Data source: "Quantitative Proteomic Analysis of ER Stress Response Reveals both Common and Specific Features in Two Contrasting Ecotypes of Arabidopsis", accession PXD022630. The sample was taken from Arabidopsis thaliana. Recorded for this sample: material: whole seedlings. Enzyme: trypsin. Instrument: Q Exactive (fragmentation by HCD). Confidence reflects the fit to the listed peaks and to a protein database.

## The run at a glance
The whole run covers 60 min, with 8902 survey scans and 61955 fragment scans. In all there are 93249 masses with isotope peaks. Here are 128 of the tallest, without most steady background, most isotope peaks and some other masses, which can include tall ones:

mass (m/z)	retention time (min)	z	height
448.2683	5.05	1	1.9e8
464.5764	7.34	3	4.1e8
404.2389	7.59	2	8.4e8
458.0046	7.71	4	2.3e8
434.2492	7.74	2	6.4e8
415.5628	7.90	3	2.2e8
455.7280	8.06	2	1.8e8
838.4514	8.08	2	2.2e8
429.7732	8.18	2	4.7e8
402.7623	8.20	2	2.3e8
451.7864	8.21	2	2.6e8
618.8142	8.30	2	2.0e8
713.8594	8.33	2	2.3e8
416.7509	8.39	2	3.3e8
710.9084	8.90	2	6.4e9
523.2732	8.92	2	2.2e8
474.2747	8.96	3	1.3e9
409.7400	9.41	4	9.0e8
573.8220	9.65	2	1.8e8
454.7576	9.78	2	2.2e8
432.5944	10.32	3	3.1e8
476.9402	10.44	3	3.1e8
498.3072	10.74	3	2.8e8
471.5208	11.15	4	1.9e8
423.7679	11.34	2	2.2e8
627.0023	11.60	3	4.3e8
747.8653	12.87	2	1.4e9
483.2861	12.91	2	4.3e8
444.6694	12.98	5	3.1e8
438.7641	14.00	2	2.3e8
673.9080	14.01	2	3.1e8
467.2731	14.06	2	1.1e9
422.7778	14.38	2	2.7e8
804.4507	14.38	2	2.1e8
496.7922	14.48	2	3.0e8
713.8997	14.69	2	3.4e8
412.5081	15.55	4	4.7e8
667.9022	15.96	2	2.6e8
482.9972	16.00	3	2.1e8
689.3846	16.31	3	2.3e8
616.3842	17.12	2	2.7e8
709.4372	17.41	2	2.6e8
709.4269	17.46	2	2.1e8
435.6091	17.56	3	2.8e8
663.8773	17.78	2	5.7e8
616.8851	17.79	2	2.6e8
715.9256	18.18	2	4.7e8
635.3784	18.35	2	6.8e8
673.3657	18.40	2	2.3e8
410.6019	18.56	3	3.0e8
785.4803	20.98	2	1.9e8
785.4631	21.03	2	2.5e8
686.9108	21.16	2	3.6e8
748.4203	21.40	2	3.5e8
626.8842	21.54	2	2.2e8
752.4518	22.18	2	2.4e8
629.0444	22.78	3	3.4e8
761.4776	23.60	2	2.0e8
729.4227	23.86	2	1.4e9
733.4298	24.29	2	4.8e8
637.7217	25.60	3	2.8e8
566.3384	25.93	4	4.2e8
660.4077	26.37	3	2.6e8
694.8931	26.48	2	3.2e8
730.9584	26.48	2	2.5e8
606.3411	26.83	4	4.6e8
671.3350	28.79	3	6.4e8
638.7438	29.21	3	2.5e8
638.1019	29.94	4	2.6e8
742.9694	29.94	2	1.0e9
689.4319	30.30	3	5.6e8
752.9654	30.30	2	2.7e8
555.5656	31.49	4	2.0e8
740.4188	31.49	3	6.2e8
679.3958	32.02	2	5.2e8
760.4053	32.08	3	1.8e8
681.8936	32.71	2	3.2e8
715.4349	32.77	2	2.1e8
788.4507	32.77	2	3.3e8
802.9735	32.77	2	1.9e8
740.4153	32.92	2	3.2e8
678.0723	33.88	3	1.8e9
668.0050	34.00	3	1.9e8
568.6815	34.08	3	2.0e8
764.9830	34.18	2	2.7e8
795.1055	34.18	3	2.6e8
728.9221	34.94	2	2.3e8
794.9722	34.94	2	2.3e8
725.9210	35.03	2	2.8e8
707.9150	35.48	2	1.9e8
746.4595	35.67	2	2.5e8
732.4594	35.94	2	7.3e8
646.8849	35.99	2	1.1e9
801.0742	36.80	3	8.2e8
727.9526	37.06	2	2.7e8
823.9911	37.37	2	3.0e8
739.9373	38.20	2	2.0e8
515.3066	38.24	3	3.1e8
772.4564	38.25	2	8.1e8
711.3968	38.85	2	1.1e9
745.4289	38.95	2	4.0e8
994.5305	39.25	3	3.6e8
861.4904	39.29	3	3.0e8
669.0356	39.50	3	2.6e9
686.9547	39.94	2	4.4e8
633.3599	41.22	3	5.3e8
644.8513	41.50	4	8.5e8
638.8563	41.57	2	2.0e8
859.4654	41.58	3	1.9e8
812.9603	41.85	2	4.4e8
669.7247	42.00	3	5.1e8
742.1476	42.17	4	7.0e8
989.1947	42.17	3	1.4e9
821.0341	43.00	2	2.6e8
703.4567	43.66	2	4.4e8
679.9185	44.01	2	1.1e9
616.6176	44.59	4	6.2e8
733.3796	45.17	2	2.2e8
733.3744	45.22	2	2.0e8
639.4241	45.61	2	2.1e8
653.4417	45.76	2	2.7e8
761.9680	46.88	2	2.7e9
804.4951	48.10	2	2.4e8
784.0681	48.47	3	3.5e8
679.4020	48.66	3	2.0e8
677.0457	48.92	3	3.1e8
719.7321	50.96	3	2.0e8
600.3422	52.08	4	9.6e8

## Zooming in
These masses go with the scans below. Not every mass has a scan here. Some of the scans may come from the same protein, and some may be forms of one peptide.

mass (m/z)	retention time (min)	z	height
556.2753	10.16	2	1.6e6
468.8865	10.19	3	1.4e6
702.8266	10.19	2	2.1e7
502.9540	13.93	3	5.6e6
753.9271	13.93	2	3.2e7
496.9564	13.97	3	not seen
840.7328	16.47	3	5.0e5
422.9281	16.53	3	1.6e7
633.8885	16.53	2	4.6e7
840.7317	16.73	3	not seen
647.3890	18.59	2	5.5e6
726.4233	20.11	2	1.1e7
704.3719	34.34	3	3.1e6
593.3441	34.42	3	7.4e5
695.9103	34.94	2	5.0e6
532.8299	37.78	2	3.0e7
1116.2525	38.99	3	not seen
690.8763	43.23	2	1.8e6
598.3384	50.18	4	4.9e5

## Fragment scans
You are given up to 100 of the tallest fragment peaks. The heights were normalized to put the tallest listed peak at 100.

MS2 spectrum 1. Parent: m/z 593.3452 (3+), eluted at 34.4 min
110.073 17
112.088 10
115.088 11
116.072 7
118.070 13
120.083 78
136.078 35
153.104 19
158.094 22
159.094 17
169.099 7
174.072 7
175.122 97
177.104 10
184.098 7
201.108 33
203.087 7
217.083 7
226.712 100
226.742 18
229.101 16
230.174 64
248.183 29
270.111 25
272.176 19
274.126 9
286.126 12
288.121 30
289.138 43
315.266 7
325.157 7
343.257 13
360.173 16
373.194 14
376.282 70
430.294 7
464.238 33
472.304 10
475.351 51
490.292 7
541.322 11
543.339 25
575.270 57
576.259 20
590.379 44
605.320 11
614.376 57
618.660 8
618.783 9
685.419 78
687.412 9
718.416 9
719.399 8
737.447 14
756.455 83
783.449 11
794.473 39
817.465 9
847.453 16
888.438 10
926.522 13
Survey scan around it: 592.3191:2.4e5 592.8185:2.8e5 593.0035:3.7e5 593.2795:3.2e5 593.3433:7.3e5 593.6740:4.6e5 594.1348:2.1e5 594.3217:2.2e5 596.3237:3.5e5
Rank 1: (+229.16)-IEAAAAPMGFDVK(+229.16) 99%
From: CBL-interacting serine/threonine-protein kinase 23 (CIPK23, Q93VD3)
Fragment annotation:
120.083 imm F
230.174 tag ion
286.126 internal-PMG
315.266 a1
343.257 b1
376.282 y1
472.304 b2
475.351 y2
543.339 b3
590.379 y3
614.376 b4
685.419 b5
737.447 y4
756.455 b6
794.473 y5

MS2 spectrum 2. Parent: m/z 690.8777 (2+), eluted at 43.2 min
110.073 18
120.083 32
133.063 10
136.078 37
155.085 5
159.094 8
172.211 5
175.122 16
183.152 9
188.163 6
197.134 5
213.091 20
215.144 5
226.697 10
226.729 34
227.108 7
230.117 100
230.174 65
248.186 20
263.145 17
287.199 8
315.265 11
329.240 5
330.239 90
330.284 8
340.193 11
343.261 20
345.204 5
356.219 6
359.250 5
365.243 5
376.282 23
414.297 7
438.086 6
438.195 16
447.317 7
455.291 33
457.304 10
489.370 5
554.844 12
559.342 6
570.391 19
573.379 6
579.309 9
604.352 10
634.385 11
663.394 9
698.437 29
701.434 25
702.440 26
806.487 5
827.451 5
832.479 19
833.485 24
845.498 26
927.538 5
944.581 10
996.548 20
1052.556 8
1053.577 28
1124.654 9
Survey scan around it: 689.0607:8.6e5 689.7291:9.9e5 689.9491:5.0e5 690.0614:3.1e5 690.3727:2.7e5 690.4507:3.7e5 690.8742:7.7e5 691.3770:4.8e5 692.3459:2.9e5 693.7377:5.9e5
Rank 1: not identified

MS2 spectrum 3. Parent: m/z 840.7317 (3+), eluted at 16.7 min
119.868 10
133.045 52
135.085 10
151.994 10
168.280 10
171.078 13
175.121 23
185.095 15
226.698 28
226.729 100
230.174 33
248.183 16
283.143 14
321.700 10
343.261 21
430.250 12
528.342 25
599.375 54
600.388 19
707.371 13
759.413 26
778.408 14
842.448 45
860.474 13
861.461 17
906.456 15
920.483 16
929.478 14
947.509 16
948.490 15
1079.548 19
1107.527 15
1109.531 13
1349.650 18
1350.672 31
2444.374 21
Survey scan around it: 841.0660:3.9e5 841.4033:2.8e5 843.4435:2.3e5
Rank 1: (+229.16)-LQGAC(+57.02)TSC(+57.02)PSSSTTM(+15.99)TMGIER 45%; alternatively (+229.16)-LQGAC(+57.02)TSC(+57.02)PSSSTTMTM(+15.99)GIER 45%
These differ only in where the modification sits.
From: NifU-like protein 1, chloroplastic (NIFU1, Q93W77)
Fragment annotation (best match):
133.045 imm C(cam)
175.121 y1
230.174 tag ion
343.261 b1
528.342 b3
599.375 b4
600.388 b4+i
759.413 b5
842.448 b6-18
860.474 b6
929.478 b7-18
947.509 b7
1107.527 b8
1349.650 y13-64

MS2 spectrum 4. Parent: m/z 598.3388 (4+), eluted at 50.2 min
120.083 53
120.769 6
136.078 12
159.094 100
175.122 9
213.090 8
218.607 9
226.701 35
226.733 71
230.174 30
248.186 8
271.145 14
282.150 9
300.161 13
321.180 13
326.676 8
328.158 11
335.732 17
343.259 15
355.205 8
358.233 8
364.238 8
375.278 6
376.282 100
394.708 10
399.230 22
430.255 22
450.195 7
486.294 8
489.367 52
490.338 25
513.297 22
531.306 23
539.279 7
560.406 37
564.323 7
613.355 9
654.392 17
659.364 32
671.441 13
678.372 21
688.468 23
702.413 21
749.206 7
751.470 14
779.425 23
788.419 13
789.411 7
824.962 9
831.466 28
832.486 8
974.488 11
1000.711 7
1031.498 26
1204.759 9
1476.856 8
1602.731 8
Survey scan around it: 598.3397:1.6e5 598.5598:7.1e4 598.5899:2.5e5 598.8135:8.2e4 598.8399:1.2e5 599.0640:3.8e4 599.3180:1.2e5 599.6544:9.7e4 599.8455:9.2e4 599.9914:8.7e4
Rank 1: (+229.16)-EATQEADGWISATIQALK(+229.16) 99%
From: 3-hydroxyisobutyryl-CoA hydrolase 1 (CHY1, Q9LKJ1)
Fragment annotation:
159.094 imm W
230.174 tag ion
376.282 y1
430.255 b2
489.367 y2
513.297 b3-18
531.306 b3
560.406 y3
659.364 b4
671.441 y4-17
688.468 y4
788.419 b5
789.411 b5+i
974.488 b7
1031.498 b8

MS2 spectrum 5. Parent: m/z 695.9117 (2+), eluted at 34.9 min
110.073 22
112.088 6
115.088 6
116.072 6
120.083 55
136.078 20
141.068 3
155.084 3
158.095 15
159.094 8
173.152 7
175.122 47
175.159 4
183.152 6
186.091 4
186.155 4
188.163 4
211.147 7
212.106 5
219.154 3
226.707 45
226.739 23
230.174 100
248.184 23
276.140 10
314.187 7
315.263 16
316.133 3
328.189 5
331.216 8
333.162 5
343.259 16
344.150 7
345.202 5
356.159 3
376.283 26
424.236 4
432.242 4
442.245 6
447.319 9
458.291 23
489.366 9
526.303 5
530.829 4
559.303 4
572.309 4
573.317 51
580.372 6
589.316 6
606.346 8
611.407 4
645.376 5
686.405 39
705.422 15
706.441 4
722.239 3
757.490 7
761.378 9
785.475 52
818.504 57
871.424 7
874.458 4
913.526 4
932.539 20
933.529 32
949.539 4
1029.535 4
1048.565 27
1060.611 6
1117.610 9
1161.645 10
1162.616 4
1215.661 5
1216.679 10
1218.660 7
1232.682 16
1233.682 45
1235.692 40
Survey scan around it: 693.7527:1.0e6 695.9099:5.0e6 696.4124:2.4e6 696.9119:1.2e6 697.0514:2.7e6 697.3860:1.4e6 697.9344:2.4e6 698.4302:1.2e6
Rank 1: (+229.16)-IN(+0.98)DLVFQGVR 99%
From: Molybdenum cofactor sulfurase family protein (T19K24.17, O48588)
Fragment annotation:
112.088 imm R-17
120.083 imm F
158.095 y1-17
175.122 y1
186.091 internal-QG
230.174 tag ion
276.140 internal-FQ
314.187 y3-17
315.263 a1
328.189 internal-DLV
331.216 y3
333.162 internal-FQG
343.259 b1
344.150 internal-N(+0.98)DL
442.245 y4-17
458.291 b2
573.317 b3
589.316 y5-17
606.346 y5
686.405 b4
705.422 y6
757.490 a5
785.475 b5
818.504 y7
932.539 b6
933.529 y8
1048.565 y9
1060.611 b7
1117.610 b8
1216.679 b9

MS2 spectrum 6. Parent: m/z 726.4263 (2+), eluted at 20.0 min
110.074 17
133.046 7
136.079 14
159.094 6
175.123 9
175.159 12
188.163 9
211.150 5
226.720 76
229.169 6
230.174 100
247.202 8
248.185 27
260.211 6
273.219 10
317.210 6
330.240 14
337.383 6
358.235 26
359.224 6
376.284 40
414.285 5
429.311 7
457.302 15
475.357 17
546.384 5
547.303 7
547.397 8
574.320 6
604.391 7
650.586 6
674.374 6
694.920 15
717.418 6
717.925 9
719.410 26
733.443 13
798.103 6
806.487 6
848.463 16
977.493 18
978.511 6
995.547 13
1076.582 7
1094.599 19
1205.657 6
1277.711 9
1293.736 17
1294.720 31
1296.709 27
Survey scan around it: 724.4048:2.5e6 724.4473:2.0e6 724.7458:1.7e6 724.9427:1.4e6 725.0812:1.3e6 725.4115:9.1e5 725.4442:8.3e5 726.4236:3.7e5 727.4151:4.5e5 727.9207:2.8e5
Rank 1: (+229.16)-QVFDEEVK(+229.16) 99%
From: NifU-like protein 1, chloroplastic (NIFU1, Q93W77)
Fragment annotation:
230.174 tag ion
330.240 a1
358.235 b1
376.284 y1
429.311 a2
457.302 b2
475.357 y2
604.391 y3
717.418 p-18^2
717.925 p-17^2
719.410 b4
733.443 y4
848.463 b5
977.493 b6
978.511 y6-17
995.547 y6
1076.582 b7
1094.599 y7

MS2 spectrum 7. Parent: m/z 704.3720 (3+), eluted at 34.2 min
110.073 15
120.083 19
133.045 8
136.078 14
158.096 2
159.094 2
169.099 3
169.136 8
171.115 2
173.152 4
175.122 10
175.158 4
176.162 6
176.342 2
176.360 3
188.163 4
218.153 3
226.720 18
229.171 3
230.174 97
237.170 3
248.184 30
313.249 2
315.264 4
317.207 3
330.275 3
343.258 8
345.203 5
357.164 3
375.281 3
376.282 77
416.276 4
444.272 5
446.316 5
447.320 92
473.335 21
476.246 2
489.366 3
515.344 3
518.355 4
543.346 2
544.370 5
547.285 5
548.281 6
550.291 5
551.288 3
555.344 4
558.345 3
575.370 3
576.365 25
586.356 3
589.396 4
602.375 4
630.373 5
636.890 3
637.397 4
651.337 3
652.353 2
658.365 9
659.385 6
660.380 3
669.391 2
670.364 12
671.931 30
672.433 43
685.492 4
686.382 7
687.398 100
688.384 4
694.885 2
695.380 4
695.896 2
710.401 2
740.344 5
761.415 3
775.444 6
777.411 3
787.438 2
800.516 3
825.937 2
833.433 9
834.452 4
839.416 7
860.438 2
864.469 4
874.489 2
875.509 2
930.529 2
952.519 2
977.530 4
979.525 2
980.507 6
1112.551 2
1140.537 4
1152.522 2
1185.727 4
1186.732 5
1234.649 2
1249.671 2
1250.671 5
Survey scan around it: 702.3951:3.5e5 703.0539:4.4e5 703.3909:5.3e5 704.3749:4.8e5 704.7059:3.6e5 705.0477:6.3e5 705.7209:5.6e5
Rank 1: (+229.16)-LPDN(+0.98)YFC(+57.02)PVC(+57.02)AAPK(+229.16) 99%
From: hypothetical protein (AT9943_LOCUS21853, A0A7G2FHA0)
Fragment annotation:
120.083 imm F
133.045 imm C(cam)
136.078 imm Y
230.174 tag ion
237.170 y2^2
315.264 a1
343.258 b1
357.164 internal-C(+57.02)PV
376.282 y1
473.335 y2
544.370 y3
555.344 b3
652.353 b4-18
670.364 b4
775.444 y5
833.433 b5
952.519 a6
980.507 b6
1112.551 a7
1140.537 b7

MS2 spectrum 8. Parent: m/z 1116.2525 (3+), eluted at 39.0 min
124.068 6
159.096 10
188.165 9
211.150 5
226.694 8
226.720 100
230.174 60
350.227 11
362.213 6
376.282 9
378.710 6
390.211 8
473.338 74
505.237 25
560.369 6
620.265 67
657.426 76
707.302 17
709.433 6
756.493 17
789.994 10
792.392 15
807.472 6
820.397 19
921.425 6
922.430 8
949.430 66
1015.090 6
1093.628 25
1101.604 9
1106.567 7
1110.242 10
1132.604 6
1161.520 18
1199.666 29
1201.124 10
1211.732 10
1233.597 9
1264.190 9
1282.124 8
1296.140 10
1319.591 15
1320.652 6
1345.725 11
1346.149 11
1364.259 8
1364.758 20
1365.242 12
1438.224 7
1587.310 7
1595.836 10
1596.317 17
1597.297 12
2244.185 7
Rank 1: (+229.16)-C(+57.02)DDSLEPDSAWYTPLRPC(+57.02)VVVPSPK(+229.16) 99%
From: Probable methyltransferase PMT21 (ERD3, Q94II3)
Fragment annotation:
159.096 imm W
211.150 internal-PL
230.174 tag ion
362.213 a1
376.282 y1
390.211 b1
473.338 y2
505.237 b2
560.369 y3
620.265 b3
657.426 y4
707.302 b4
756.493 y5
792.392 a5
820.397 b5
921.425 a6
949.430 b6
1093.628 y17^2
1110.242 p-18^3
1161.520 b8
1199.666 y19^2
1211.732 y9
1264.190 y20^2
1296.140 b20^2
1319.591 b10
1364.259 y22^2
1364.758 y22^2+i
1365.242 y22^2+2i

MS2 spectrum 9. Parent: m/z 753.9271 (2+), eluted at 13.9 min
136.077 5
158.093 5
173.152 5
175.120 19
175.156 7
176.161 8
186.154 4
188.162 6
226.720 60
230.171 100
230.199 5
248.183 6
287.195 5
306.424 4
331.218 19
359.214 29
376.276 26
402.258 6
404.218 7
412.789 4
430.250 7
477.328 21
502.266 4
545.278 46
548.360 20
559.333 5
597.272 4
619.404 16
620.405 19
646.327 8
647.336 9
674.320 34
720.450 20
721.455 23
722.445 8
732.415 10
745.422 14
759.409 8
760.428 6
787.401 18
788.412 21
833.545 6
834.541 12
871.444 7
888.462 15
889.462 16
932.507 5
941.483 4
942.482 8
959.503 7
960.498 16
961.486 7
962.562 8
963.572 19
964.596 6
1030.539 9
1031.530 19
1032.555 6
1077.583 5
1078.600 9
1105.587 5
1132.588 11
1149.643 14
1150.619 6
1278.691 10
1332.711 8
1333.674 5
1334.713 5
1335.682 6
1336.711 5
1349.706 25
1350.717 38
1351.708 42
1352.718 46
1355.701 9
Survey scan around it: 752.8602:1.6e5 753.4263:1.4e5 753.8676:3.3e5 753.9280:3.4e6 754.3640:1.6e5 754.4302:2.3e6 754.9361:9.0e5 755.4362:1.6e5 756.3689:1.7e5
Rank 1: (+229.16)-EADEITAATK(+229.16) 90%
From: Acyl carrier protein 2, chloroplastic (ACP2, P25701) (or a close relative)
Fragment annotation:
230.171 tag ion
331.218 a1
359.214 b1
376.276 y1
402.258 a2
430.250 b2
477.328 y2
545.278 b3
548.360 y3
619.404 y4
646.327 a4
674.320 b4
720.450 y5
745.422 p-17^2
759.409 a5
787.401 b5
833.545 y6
888.462 b6
889.462 b6+i
941.483 b7-18
959.503 b7
962.562 y7
1030.539 b8
1077.583 y8

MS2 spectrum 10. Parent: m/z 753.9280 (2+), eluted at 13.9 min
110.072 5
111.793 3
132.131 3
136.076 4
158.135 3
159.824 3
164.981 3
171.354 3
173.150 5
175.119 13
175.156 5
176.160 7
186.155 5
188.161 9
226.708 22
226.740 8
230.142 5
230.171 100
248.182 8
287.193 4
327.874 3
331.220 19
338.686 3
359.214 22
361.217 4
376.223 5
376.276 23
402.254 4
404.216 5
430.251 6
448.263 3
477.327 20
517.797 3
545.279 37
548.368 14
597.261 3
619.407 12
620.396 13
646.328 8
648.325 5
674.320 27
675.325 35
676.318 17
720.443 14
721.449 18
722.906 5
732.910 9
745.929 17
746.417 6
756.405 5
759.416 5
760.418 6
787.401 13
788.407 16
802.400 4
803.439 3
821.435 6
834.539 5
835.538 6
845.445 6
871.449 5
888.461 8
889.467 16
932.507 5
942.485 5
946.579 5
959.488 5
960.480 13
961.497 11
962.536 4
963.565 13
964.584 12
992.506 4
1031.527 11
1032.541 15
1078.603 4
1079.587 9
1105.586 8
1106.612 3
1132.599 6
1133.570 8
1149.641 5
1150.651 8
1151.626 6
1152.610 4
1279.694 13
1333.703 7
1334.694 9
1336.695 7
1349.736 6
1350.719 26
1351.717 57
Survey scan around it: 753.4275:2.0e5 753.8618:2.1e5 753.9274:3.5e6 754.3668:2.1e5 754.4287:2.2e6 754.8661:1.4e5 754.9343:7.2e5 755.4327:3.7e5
The same precursor as scan 9 and at about the same time. Shared peaks include that scan's b5, b6, b7, y1, y2, y3, y4 and y5.
Rank 1: (+229.16)-EADEITAATK(+229.16) 99%
From: Acyl carrier protein 2, chloroplastic (ACP2, P25701) (or a close relative)
Fragment annotation:
230.171 tag ion
331.220 a1
359.214 b1
376.276 y1
402.254 a2
430.251 b2
477.327 y2
545.279 b3
548.368 y3
619.407 y4
646.328 a4
674.320 b4
720.443 y5
759.416 a5
787.401 b5
888.461 b6
959.488 b7

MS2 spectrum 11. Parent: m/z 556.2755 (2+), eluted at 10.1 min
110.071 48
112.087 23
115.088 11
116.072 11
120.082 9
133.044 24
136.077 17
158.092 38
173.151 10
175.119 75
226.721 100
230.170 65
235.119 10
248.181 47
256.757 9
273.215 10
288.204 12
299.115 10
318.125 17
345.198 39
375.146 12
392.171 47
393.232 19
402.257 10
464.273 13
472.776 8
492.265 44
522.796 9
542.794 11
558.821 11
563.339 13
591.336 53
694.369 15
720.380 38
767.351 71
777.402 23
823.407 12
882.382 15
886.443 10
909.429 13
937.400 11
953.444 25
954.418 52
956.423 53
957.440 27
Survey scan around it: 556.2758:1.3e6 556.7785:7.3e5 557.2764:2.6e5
Rank 1: (+229.16)-DFVEGC(+57.02)R 90%
From: 3-hydroxyisobutyryl-CoA hydrolase 1 (CHY1, Q9LKJ1) (or a close relative)
Fragment annotation:
112.087 imm R-17
120.082 imm F
133.044 imm C(cam)
158.092 y1-17
175.119 y1
230.170 tag ion
318.125 y2-17
345.198 b1
375.146 y3-17
392.171 y3
464.273 a2
492.265 b2
563.339 a3
591.336 b3
720.380 b4
767.351 y6
777.402 b5

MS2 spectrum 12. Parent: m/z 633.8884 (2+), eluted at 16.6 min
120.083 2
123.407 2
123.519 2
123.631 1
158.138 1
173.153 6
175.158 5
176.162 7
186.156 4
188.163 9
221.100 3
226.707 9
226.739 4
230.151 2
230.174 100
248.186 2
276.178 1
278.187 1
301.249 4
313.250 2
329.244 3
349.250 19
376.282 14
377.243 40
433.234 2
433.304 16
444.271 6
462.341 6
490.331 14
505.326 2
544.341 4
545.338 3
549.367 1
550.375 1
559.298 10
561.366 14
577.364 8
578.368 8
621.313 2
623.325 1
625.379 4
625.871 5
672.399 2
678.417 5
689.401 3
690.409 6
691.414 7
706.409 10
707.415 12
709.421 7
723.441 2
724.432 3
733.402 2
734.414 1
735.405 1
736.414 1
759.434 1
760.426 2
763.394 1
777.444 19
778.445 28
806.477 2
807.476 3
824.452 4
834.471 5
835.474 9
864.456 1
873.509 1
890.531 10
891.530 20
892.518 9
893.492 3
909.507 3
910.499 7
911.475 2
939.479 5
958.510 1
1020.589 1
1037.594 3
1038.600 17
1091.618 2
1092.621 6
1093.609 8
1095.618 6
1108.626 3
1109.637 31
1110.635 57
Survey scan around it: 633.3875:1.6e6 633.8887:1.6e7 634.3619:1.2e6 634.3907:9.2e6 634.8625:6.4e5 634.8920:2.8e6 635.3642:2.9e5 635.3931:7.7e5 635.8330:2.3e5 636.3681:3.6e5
Rank 1: (+229.16)-FISEQGK(+229.16) 99%
From: Small ribosomal subunit protein bS18c (rps18, P56807)
Fragment annotation:
120.083 imm F
230.174 tag ion
349.250 a1
376.282 y1
377.243 b1
433.304 y2
490.331 b2
544.341 y3-17
545.338 y3-17+i
549.367 a3
561.366 y3
577.364 b3
625.379 p-17^2
625.871 p-17^2+i
672.399 y4-18
678.417 a4
690.409 y4
706.409 b4
759.434 y5-18
777.444 y5
806.477 a5
834.471 b5
873.509 y6-17
890.531 y6

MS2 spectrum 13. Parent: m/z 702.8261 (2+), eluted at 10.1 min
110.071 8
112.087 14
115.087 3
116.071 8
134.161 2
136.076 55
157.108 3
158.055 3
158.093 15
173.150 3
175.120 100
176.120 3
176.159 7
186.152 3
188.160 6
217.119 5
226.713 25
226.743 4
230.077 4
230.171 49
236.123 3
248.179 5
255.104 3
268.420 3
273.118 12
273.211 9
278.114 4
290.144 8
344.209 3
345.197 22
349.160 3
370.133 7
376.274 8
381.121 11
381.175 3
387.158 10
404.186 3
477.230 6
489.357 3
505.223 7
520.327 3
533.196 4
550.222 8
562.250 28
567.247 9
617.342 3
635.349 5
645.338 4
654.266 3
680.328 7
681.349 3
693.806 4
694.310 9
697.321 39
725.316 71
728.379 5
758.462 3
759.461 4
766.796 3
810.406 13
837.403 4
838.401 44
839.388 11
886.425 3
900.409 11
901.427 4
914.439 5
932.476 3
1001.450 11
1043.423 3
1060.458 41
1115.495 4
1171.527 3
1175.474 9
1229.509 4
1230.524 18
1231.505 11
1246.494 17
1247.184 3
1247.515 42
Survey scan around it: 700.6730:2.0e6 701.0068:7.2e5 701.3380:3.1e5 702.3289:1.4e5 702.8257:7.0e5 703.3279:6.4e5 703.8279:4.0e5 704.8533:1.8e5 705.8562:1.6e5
Rank 1: (+229.16)-DC(+57.02)GYIYNDR 90%
From: hypothetical protein (AT9943_LOCUS21853, A0A7G2FHA0)
Fragment annotation:
112.087 imm R-17
136.076 imm Y
157.108 y1-18
158.093 y1-17
175.120 y1
176.120 y1+i
230.077 internal-ND
230.171 tag ion
273.118 y2-17
278.114 internal-YN
290.144 y2
345.197 b1
381.121 internal-C(+57.02)GY
387.158 y3-17
404.186 y3
477.230 a2
505.223 b2
550.222 y4-17
562.250 b3
567.247 y4
680.328 y5
693.806 p-18^2
694.310 p-17^2
697.321 a4
725.316 b4
810.406 a5
838.401 b5
900.409 y7
901.427 y7+i
1001.450 b6
1043.423 y8-17
1060.458 y8
1115.495 b7
1230.524 b8

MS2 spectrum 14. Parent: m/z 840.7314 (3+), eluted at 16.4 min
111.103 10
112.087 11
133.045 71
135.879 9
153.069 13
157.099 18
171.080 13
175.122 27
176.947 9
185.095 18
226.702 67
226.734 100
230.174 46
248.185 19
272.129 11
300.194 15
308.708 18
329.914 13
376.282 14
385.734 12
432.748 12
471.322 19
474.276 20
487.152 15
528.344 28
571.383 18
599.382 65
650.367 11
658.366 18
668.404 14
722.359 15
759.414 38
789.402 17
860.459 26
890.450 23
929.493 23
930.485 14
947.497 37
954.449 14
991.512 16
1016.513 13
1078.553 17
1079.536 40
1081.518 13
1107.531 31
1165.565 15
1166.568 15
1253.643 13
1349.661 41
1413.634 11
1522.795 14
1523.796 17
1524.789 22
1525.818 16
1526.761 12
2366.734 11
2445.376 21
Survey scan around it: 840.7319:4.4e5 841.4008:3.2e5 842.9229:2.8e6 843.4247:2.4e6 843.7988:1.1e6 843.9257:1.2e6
Rank 1: (+229.16)-LQGAC(+57.02)TSC(+57.02)PSSSTTMTM(+15.99)GIER 95%; alternatively (+229.16)-LQGAC(+57.02)TSC(+57.02)PSSSTTM(+15.99)TMGIER 5%
These differ only in where the modification sits.
From: NifU-like protein 1, chloroplastic (NIFU1, Q93W77)
Fragment annotation (best match):
112.087 imm R-17
133.045 imm C(cam)
175.122 y1
230.174 tag ion
272.129 internal-PSS
471.322 b2
474.276 y4
528.344 b3
571.383 a4
599.382 b4
658.366 y6-64
722.359 y6
759.414 b5
789.402 y7-64
860.459 b6
890.450 y8-64
929.493 b7-18
930.485 b7-18+i
947.497 b7
954.449 y8
991.512 y9-64
1079.536 a8
1107.531 b8
1165.565 y11-64
1166.568 y11-64+i
1349.661 y13-64

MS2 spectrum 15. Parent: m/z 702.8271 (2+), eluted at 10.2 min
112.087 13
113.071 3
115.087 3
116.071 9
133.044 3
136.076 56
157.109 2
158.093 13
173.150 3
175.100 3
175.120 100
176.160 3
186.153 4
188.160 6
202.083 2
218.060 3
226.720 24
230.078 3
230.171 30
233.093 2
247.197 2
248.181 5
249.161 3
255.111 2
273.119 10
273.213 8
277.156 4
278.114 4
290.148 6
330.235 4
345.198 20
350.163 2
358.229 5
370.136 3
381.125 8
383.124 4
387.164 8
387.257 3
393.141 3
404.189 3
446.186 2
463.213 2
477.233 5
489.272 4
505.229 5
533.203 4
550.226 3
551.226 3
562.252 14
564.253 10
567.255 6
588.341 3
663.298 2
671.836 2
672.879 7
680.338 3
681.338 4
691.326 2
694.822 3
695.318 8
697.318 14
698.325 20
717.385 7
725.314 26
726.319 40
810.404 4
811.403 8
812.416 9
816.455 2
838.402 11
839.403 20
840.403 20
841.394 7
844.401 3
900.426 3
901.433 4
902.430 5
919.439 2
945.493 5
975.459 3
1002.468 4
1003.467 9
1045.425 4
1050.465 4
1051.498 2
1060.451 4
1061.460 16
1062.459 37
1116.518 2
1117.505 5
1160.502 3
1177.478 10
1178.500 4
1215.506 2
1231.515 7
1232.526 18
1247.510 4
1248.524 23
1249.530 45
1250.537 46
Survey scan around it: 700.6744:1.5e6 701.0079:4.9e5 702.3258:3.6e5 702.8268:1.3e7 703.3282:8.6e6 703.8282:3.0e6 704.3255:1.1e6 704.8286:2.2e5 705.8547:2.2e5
The same precursor as scan 13 and at about the same time. Shared peaks include scan 13's b5, y1, y2, y3, y4, y5, y7 and y8.
Rank 1: (+229.16)-DC(+57.02)GYIYNDR 90%
From: hypothetical protein (AT9943_LOCUS21853, A0A7G2FHA0)
Fragment annotation:
112.087 imm R-17
133.044 imm C(cam)
136.076 imm Y
157.109 y1-18
158.093 y1-17
175.120 y1
230.171 tag ion
273.119 y2-17
290.148 y2
345.198 b1
381.125 internal-C(+57.02)GY
387.164 y3-17
393.141 internal-YND
404.189 y3
477.233 a2
505.229 b2
550.226 y4-17
562.252 b3
567.255 y4
680.338 y5
697.318 a4
725.314 b4
810.404 a5
838.402 b5
900.426 y7
1060.451 y8

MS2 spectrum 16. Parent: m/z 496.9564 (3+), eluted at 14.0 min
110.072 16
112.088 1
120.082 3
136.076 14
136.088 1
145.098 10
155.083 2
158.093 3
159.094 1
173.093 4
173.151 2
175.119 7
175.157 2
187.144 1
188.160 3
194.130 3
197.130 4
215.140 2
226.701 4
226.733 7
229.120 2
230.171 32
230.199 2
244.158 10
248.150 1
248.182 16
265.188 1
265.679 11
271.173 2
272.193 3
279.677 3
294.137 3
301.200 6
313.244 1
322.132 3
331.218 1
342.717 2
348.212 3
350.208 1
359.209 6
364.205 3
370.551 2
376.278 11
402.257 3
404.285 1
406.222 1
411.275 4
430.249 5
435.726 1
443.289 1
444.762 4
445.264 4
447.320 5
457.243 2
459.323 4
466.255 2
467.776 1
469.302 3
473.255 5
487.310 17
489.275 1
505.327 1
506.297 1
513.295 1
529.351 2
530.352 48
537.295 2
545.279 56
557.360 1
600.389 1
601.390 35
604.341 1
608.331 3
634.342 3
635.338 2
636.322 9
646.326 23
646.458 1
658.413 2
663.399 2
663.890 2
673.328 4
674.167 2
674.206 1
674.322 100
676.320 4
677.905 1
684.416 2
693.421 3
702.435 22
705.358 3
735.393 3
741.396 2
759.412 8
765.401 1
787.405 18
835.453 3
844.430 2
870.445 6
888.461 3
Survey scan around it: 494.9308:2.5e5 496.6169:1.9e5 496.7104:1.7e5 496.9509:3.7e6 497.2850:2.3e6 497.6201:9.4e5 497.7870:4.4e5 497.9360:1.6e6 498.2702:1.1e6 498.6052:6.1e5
Compared with scan 9, the neutral mass is about 17.99 Da lighter. The peaks in common include that scan's b1, b2, b3, b4, b5, b6 and y1.
Rank 1: (+229.16)-EADEITAAT(-18.01)K(+229.16) 90%
From: Acyl carrier protein 2, chloroplastic (ACP2, P25701) (or a close relative)
Fragment annotation:
145.098 internal-TA-28
155.083 internal-AT(-18.01)
173.093 internal-TA
187.144 internal-IT-28
197.130 internal-IT-18
215.140 internal-IT
230.171 tag ion
265.679 y3^2
301.200 y4^2
331.218 a1
342.717 y5-18^2
359.209 b1
376.278 y1
402.257 a2
430.249 b2
459.323 y2
530.352 y3
545.279 b3
601.390 y4
646.326 a4
674.322 b4
684.416 y5-18
702.435 y5
759.412 a5
787.405 b5
870.445 b6-18
888.461 b6

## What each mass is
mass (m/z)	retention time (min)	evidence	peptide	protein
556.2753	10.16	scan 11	(+229.16)-DFVEGC(+57.02)R	CHY1 (or a close relative)
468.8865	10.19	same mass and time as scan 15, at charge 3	(+229.16)-DC(+57.02)GYIYNDR	hypothetical protein (A0A7G2FHA0)
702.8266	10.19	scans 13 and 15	(+229.16)-DC(+57.02)GYIYNDR	hypothetical protein (A0A7G2FHA0)
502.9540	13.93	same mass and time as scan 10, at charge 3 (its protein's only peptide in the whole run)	(+229.16)-EADEITAATK(+229.16)	ACP2 (or a close relative) (rests on one peptide)
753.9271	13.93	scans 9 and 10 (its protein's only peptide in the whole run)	(+229.16)-EADEITAATK(+229.16)	ACP2 (or a close relative) (rests on one peptide)
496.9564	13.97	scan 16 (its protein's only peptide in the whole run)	(+229.16)-EADEITAAT(-18.01)K(+229.16)	ACP2 (or a close relative) (rests on one peptide)
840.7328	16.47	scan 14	(+229.16)-LQGAC(+57.02)TSC(+57.02)PSSSTTMTM(+15.99)GIER (site uncertain)	NIFU1
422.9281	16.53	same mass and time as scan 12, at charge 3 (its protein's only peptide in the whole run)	(+229.16)-FISEQGK(+229.16)	rps18 (rests on one peptide)
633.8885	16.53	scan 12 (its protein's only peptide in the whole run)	(+229.16)-FISEQGK(+229.16)	rps18 (rests on one peptide)
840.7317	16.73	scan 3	(+229.16)-LQGAC(+57.02)TSC(+57.02)PSSSTTM(+15.99)TMGIER (site uncertain)	NIFU1
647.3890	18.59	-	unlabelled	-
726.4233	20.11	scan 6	(+229.16)-QVFDEEVK(+229.16)	NIFU1
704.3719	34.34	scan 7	(+229.16)-LPDN(+0.98)YFC(+57.02)PVC(+57.02)AAPK(+229.16)	hypothetical protein (A0A7G2FHA0)
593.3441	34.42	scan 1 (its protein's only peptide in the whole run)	(+229.16)-IEAAAAPMGFDVK(+229.16)	CIPK23 (rests on one peptide)
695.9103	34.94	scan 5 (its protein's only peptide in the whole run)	(+229.16)-IN(+0.98)DLVFQGVR	T19K24.17 (rests on one peptide)
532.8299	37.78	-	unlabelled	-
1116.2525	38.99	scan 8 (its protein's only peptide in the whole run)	(+229.16)-C(+57.02)DDSLEPDSAWYTPLRPC(+57.02)VVVPSPK(+229.16)	ERD3 (rests on one peptide)
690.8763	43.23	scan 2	unlabelled	-
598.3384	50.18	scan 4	(+229.16)-EATQEADGWISATIQALK(+229.16)	CHY1

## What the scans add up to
- Scans 3, 6 and 14: 2 peptides of NifU-like protein 1, chloroplastic (NIFU1, Q93W77). These scans cover residues 122-142 and 157-164 of its 231 residues.
- Scans 4 and 11: 2 peptides of 3-hydroxyisobutyryl-CoA hydrolase 1 (CHY1, Q9LKJ1). These scans cover residues 257-274 and 318-324 of its 378 residues. 1 of the peptides could also come from a close relative.
- Scans 7, 13 and 15: 2 peptides of hypothetical protein (AT9943_LOCUS21853, A0A7G2FHA0). These scans cover residues 71-79 and 85-98 of its 157 residues.